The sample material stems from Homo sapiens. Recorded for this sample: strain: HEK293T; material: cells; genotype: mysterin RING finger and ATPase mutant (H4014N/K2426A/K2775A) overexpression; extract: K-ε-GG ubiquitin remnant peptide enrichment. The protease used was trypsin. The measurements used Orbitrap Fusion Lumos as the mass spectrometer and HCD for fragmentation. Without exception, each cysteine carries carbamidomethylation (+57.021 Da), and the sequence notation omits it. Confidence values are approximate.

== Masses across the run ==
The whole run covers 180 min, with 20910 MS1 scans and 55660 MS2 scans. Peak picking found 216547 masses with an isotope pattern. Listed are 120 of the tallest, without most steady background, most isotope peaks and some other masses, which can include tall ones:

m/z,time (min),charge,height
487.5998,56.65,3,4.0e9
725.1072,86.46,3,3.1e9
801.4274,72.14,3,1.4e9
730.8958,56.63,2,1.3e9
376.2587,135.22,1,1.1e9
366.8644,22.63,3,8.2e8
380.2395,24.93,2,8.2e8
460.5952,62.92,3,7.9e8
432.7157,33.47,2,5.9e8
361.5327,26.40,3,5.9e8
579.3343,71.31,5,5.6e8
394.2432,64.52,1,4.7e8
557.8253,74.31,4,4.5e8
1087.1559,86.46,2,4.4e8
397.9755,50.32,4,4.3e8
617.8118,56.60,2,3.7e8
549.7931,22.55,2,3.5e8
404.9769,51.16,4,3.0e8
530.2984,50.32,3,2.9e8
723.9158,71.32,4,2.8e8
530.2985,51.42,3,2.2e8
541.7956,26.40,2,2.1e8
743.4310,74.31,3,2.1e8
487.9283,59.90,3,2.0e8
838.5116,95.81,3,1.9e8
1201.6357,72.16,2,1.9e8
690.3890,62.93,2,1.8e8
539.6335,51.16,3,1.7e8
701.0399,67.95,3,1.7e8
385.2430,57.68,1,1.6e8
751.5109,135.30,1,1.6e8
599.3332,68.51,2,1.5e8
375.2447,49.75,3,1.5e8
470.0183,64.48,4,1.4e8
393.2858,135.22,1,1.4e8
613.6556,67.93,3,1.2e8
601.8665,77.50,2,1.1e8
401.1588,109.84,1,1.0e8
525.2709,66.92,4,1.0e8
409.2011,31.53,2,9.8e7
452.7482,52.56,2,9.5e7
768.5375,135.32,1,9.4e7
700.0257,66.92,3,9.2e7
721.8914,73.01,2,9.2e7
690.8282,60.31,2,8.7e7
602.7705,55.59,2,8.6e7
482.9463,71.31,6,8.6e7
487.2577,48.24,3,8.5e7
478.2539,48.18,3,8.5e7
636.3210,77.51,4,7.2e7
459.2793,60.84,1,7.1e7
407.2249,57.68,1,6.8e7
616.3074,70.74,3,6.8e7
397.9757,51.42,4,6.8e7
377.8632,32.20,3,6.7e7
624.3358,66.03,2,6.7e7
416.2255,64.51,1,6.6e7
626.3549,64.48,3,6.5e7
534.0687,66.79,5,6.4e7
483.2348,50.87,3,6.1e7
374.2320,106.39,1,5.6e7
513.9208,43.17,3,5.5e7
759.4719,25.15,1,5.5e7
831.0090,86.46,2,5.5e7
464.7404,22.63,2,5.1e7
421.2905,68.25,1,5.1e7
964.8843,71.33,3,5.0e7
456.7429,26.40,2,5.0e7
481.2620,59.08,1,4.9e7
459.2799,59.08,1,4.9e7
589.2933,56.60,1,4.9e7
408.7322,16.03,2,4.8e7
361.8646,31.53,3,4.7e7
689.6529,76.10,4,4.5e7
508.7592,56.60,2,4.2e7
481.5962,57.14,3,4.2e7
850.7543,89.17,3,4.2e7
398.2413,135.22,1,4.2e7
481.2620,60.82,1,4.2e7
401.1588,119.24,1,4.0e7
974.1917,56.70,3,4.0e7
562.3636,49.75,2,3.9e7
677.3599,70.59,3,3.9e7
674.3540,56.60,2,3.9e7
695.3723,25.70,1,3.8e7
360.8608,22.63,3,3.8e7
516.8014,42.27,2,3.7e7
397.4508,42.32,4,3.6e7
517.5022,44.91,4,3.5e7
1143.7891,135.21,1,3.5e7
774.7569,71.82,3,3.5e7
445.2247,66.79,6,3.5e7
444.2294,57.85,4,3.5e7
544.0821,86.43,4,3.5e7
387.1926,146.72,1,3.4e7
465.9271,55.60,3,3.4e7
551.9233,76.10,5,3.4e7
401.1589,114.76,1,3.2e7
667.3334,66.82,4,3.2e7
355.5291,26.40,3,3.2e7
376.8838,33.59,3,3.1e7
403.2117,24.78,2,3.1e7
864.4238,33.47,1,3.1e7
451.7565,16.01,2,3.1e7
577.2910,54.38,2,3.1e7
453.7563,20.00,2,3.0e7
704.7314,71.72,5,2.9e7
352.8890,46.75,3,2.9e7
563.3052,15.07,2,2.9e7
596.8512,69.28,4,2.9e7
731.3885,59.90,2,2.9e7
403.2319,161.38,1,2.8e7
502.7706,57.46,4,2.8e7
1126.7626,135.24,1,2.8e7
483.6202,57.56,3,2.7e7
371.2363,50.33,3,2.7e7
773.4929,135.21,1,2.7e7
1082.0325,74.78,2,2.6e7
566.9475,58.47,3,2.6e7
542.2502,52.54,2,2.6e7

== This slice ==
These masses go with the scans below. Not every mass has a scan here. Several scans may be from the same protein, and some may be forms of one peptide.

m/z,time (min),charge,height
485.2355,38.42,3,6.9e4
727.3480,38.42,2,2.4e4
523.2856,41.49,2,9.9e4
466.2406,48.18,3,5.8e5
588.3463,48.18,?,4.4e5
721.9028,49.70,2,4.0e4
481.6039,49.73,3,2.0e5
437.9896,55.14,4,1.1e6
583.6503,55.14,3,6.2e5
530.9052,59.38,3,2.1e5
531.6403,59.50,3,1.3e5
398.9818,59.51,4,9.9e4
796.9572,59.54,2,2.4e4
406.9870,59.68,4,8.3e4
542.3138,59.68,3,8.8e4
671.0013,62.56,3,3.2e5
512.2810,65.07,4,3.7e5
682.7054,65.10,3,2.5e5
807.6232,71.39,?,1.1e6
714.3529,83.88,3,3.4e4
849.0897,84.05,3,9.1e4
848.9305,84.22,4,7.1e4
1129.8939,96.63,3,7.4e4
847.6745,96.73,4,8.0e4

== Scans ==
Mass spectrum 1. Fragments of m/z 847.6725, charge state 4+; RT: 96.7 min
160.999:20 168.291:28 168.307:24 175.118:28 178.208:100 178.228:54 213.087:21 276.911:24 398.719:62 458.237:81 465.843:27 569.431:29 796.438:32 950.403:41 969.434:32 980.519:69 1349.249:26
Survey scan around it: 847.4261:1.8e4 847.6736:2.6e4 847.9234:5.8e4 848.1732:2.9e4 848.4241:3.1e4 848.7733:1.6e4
ID: FPYESWGTPFQQLK(gg)QVVEEPSPQLPADR
Match confidence: low, 60%
Protein: Dual specificity mitogen-activated protein kinase kinase 3 (MAP2K3, P46734), if the peptide is right
Identified fragments: 175.118 = y1 | 458.237 = y4 | 796.438 = y7 | 398.719 = y7++ | 980.519 = y9 | 950.403 = b8-H2O

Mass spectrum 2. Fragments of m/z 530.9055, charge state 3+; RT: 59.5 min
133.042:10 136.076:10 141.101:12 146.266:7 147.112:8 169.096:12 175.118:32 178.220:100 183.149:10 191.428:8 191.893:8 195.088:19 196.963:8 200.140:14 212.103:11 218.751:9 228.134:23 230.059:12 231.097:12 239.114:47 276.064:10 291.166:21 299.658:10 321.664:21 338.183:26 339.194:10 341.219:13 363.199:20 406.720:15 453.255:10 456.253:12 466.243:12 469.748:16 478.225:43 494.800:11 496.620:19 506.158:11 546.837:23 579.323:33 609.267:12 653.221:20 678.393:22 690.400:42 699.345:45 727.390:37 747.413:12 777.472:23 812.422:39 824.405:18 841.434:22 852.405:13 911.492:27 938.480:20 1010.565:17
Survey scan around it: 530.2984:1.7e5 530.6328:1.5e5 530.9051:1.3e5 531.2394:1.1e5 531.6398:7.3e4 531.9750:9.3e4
ID: CDTEFPNFK(gg)YR
Match confidence: very high, 99%
Protein: Replication protein A 70 kDa DNA-binding subunit (RPA1, P27694)
Identified fragments: 175.118 = y1 | 338.183 = y2 | 727.390 = y4 | 841.434 = y5 | 938.480 = y6 | 469.748 = y6++ | 276.064 = b2 | 506.158 = b4 | 653.221 = b5 | 824.405 = y5-NH3 | 133.042 = a1 | 136.076 = imm Y

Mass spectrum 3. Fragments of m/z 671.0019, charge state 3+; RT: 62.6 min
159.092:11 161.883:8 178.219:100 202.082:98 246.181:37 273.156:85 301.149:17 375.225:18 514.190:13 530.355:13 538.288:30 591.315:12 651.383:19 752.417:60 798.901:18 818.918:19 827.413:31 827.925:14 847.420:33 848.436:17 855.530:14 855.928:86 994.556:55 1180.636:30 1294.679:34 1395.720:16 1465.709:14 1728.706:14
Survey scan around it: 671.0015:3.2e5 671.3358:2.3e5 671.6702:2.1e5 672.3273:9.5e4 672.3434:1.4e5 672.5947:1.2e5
ID: SGGVGGSNTNWK(gg)TLYEVK
Match confidence: very high, 99%
Protein: Replication protein A 70 kDa DNA-binding subunit (RPA1, P27694)
Identified fragments: 246.181 = y2 | 375.225 = y3 | 538.288 = y4 | 752.417 = y6 | 994.556 = y7 | 1180.636 = y8 | 1294.679 = y9 | 1395.720 = y10 | 798.901 = y12++ | 827.413 = y13++ | 855.928 = y14++ | 202.082 = b3 | 301.149 = b4 | 847.420 = y14-NH3++ | 273.156 = a4 | 159.092 = imm W

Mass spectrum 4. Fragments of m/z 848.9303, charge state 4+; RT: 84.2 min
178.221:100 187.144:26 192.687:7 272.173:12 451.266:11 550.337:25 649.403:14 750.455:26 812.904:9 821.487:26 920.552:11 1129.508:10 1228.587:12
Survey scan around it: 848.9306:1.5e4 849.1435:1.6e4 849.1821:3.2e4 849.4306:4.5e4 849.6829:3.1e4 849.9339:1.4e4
ID: TLYEVK(gg)SENLGQGDKPDYFSSVATVVYLR
Match confidence: very low, 30%
Also possible: TLYEVKSENLGQGDK(gg)PDYFSSVATVVYLR (very low, 30%)
Protein: Replication protein A 70 kDa DNA-binding subunit (RPA1, P27694), if the peptide is right
Identified fragments, assuming the first: 451.266 = y3 | 550.337 = y4 | 649.403 = y5 | 750.455 = y6 | 821.487 = y7 | 920.552 = y8 | 187.144 = a2

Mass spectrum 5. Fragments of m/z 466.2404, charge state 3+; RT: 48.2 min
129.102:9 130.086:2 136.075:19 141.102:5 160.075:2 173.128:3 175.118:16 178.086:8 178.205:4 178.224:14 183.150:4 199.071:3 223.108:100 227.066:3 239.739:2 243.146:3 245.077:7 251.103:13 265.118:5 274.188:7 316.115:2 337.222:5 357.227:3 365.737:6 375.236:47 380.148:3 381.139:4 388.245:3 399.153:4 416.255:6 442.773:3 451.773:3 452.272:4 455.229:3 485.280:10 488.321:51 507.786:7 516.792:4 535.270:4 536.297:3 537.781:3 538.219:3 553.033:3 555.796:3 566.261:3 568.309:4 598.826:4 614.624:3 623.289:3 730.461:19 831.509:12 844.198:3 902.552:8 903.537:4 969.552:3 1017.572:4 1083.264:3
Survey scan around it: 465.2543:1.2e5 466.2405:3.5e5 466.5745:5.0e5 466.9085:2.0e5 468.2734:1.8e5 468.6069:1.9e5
ID: SYEDATK(gg)ITVR
Match confidence: very high, 99%
Protein: Replication protein A 70 kDa DNA-binding subunit (RPA1, P27694)
Identified fragments: 175.118 = y1 | 274.188 = y2 | 375.236 = y3 | 488.321 = y4 | 730.461 = y5 | 365.737 = y5++ | 831.509 = y6 | 416.255 = y6++ | 902.552 = y7 | 451.773 = y7++ | 1017.572 = y8 | 251.103 = b2 | 380.148 = b3 | 357.227 = y3-H2O | 442.773 = y7-H2O++ | 223.108 = a2 | 227.066 = internal-ED-H2O | 245.077 = internal-ED | 316.115 = internal-EDA | 136.075 = imm Y

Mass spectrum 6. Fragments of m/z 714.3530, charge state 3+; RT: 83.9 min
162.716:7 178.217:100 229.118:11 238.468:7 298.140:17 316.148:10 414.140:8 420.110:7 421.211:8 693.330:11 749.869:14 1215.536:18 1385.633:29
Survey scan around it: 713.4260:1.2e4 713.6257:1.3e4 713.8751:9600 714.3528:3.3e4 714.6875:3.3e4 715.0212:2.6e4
ID: DSLVDIIGICK(gg)SYEDATK
Match confidence: low, 55%
Protein: Replication protein A 70 kDa DNA-binding subunit (RPA1, P27694), if the peptide is right
Identified fragments: 1215.536 = y9 | 1385.633 = y11 | 693.330 = y11++ | 749.869 = y12++ | 316.148 = b3 | 298.140 = b3-H2O

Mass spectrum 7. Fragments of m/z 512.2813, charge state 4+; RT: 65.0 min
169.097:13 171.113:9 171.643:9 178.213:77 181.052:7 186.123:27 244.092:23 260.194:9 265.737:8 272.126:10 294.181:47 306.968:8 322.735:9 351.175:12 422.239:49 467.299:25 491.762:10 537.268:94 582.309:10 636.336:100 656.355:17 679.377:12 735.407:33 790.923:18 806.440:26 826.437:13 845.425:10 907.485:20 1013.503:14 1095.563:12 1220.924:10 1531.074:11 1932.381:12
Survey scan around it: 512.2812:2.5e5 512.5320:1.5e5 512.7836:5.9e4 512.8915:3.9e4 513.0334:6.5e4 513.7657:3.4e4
ID: IGKPAPDFK(gg)ATAVVDGAFK
Match confidence: very high, 99%
Protein: Peroxiredoxin-2 (PRDX2, P32119)
Identified fragments: 294.181 = y2 | 422.239 = y4 | 537.268 = y5 | 636.336 = y6 | 735.407 = y7 | 806.440 = y8 | 907.485 = y9 | 171.113 = b2 | 467.299 = b5 | 679.377 = b7 | 826.437 = b8 | 656.355 = b12++ | 169.097 = internal-PA | 186.123 = internal-GK | 244.092 = internal-DGA | 272.126 = internal-VDG

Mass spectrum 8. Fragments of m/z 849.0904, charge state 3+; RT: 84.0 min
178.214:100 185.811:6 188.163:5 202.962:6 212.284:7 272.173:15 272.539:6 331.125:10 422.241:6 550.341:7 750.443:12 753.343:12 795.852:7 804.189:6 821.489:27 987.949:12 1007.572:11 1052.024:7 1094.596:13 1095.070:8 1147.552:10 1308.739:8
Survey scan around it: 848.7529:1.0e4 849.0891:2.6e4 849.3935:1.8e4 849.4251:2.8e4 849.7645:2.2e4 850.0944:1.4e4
ID: SENLGQGDKPDYFSSVATVVYLR
Match confidence: low, 60%
Protein: Replication protein A 70 kDa DNA-binding subunit (RPA1, P27694), if the peptide is right
Identified fragments: 550.341 = y4 | 750.443 = y6 | 821.489 = y7 | 1007.572 = y9 | 331.125 = b3

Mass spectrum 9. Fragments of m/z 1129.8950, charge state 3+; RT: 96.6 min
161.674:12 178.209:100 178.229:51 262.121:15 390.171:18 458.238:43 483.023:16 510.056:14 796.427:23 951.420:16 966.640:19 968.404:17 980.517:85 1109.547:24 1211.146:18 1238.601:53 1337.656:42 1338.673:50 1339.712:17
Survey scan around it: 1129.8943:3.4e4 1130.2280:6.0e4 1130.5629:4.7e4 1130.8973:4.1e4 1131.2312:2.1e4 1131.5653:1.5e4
ID: FPYESWGTPFQQLK(gg)QVVEEPSPQLPADR
Match confidence: high, 90%
Protein: Dual specificity mitogen-activated protein kinase kinase 3 (MAP2K3, P46734)
Identified fragments: 458.238 = y4 | 796.427 = y7 | 980.517 = y9 | 1109.547 = y10 | 1238.601 = y11 | 1337.656 = y12 | 968.404 = b8

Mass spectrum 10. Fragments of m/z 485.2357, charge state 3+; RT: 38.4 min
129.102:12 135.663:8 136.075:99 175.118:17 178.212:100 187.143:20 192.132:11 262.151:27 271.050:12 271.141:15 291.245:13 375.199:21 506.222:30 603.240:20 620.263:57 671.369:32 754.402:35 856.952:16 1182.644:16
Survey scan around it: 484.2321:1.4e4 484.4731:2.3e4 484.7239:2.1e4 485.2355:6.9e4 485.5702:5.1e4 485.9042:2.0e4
ID: VK(gg)VETYNDESR
Match confidence: very high, 99%
Protein: Replication protein A 70 kDa DNA-binding subunit (RPA1, P27694)
Identified fragments: 175.118 = y1 | 262.151 = y2 | 506.222 = y4 | 620.263 = y5 | 671.369 = b5 | 603.240 = y5-NH3 | 136.075 = imm Y

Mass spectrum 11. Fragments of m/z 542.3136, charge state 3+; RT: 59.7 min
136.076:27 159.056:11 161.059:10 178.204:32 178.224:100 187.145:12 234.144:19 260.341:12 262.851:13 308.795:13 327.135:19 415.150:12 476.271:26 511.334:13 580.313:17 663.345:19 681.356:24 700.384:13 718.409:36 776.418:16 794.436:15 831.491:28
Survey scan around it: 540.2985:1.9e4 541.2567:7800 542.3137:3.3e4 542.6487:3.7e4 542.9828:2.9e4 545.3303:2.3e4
ID: LLHTDTLLK(gg)IESK
Match confidence: very high, 99%
Protein: E3 ISG15--protein ligase HERC5 (HERC5, Q9UII4)
Identified fragments: 234.144 = y2 | 476.271 = y4 | 718.409 = y5 | 831.491 = y6 | 580.313 = b5 | 681.356 = b6 | 794.436 = b7 | 663.345 = b6-H2O

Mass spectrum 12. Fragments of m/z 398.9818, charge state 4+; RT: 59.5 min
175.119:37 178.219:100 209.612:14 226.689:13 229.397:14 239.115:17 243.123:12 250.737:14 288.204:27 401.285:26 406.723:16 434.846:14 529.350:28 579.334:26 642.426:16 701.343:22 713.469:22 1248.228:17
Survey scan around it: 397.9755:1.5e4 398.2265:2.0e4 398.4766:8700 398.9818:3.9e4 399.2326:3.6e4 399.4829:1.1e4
ID: VNMGVHK(gg)ALQILR
Match confidence: very high, 99%
Protein: Protein FAM91A1 (FAM91A1, Q658Y4)
Identified fragments: 175.119 = y1 | 288.204 = y2 | 401.285 = y3 | 529.350 = y4 | 642.426 = y5 | 713.469 = y6

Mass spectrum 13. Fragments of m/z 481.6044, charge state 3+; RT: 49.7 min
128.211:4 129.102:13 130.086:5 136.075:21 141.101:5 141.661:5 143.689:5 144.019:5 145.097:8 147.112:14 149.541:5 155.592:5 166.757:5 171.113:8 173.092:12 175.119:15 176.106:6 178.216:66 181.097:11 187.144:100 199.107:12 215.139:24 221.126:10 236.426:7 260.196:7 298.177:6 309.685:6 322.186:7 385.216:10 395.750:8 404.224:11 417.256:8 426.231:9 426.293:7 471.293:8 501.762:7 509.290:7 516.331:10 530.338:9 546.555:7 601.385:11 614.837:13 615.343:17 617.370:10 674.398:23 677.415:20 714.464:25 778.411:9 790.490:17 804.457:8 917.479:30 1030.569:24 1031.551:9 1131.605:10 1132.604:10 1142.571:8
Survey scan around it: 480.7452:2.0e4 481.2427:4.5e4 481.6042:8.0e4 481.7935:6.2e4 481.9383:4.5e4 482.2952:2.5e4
ID: TIPTLNEGTVK(gg)R
Match confidence: very high, 99%
Protein: E3 ISG15--protein ligase HERC5 (HERC5, Q9UII4)
Identified fragments: 175.119 = y1 | 417.256 = y2 | 516.331 = y3 | 617.370 = y4 | 674.398 = y5 | 917.479 = y7 | 1030.569 = y8 | 1131.605 = y9 | 614.837 = y10++ | 215.139 = b2 | 187.144 = a2 | 615.343 = y10++ isotope | 1132.604 = y9 isotope

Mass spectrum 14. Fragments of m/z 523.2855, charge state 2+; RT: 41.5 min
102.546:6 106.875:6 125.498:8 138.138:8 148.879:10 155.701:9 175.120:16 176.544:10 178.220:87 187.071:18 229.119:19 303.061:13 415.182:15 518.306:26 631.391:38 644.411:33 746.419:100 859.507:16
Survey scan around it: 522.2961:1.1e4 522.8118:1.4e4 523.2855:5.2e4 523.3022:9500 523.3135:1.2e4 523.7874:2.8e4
ID: ADIDLTK(gg)R
Match confidence: very high, 98%
Protein: Small ribosomal subunit protein uS13 (RPS18, P62269) (or a close relative)
Identified fragments: 175.120 = y1 | 518.306 = y3 | 631.391 = y4 | 746.419 = y5 | 859.507 = y6 | 187.071 = b2 | 415.182 = b4 | 229.119 = internal-DI

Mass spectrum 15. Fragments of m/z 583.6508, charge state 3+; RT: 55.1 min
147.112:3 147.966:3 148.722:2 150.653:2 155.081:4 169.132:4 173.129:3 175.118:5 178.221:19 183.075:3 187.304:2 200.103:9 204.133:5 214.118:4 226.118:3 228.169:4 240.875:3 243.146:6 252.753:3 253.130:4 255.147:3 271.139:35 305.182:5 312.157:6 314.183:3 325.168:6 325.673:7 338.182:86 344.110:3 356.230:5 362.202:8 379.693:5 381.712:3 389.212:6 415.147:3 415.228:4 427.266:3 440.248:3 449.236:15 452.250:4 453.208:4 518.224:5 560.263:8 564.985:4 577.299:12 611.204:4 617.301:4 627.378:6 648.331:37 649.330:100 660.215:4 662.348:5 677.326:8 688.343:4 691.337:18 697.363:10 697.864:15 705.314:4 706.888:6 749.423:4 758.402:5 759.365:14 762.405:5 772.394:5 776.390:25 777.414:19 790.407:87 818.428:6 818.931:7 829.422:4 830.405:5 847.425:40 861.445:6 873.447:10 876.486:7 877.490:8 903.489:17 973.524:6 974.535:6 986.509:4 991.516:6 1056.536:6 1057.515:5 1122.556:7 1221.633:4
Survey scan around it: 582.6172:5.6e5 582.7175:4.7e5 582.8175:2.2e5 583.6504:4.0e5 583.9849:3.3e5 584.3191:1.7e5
ID: IK(gg)ATVMDVKPVDYR
Match confidence: very high, 99%
Protein: Replication protein A 70 kDa DNA-binding subunit (RPA1, P27694)
Identified fragments: 175.118 = y1 | 338.182 = y2 | 453.208 = y3 | 649.330 = y5 | 325.168 = y5++ | 777.414 = y6 | 389.212 = y6++ | 876.486 = y7 | 991.516 = y8 | 1122.556 = y9 | 1221.633 = y10 | 697.363 = y12++ | 818.428 = y13++ | 356.230 = b2 | 427.266 = b3 | 627.378 = b5 | 873.447 = b7 | 688.343 = y12-H2O++ | 697.864 = b12-NH3++ | 312.157 = internal-PVD | 415.228 = internal-K(gg)AT | 440.248 = internal-DVKP | 818.931 = y13++ isotope

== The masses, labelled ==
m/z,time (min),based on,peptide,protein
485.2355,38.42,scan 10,VK(gg)VETYNDESR,RPA1
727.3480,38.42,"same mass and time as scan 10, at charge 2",VK(gg)VETYNDESR,RPA1
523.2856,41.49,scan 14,ADIDLTK(gg)R,RPS18 (or a close relative)
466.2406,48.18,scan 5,SYEDATK(gg)ITVR,RPA1
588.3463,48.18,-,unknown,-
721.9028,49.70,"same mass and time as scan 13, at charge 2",TIPTLNEGTVK(gg)R,HERC5
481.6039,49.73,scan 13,TIPTLNEGTVK(gg)R,HERC5
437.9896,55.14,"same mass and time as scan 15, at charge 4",IK(gg)ATVMDVKPVDYR,RPA1
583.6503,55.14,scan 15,IK(gg)ATVMDVKPVDYR,RPA1
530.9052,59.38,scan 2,CDTEFPNFK(gg)YR,RPA1
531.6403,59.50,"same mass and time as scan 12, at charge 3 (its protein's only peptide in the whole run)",VNMGVHK(gg)ALQILR,FAM91A1 (rests on one peptide)
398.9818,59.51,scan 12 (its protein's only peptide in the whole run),VNMGVHK(gg)ALQILR,FAM91A1 (rests on one peptide)
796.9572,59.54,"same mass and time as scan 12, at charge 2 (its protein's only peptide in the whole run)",VNMGVHK(gg)ALQILR,FAM91A1 (rests on one peptide)
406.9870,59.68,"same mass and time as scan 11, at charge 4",LLHTDTLLK(gg)IESK,HERC5
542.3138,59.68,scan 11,LLHTDTLLK(gg)IESK,HERC5
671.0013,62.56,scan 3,SGGVGGSNTNWK(gg)TLYEVK,RPA1
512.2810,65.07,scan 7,IGKPAPDFK(gg)ATAVVDGAFK,PRDX2
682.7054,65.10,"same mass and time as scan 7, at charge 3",IGKPAPDFK(gg)ATAVVDGAFK,PRDX2
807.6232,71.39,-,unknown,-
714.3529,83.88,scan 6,DSLVDIIGICK(gg)SYEDATK (uncertain),"RPA1, if the peptide is right"
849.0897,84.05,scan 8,SENLGQGDKPDYFSSVATVVYLR (uncertain),"RPA1, if the peptide is right"
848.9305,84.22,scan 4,TLYEVK(gg)SENLGQGDKPDYFSSVATVVYLR (only a guess),"RPA1, if the peptide is right"
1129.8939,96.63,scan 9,FPYESWGTPFQQLK(gg)QVVEEPSPQLPADR,MAP2K3
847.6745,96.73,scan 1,FPYESWGTPFQQLK(gg)QVVEEPSPQLPADR (uncertain),"MAP2K3, if the peptide is right"

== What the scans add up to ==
- Scans 2, 3, 5, 10 and 15: 5 peptides of Replication protein A 70 kDa DNA-binding subunit (RPA1, P27694). These scans cover residues 325-335, 432-449, 503-513 and 576-600 of its 616 residues. Scans 4, 6 and 8 may belong here too.
- Scans 11 and 13: 2 peptides of E3 ISG15--protein ligase HERC5 (HERC5, Q9UII4). These scans cover residues 387-398 and 644-656 of its 1024 residues.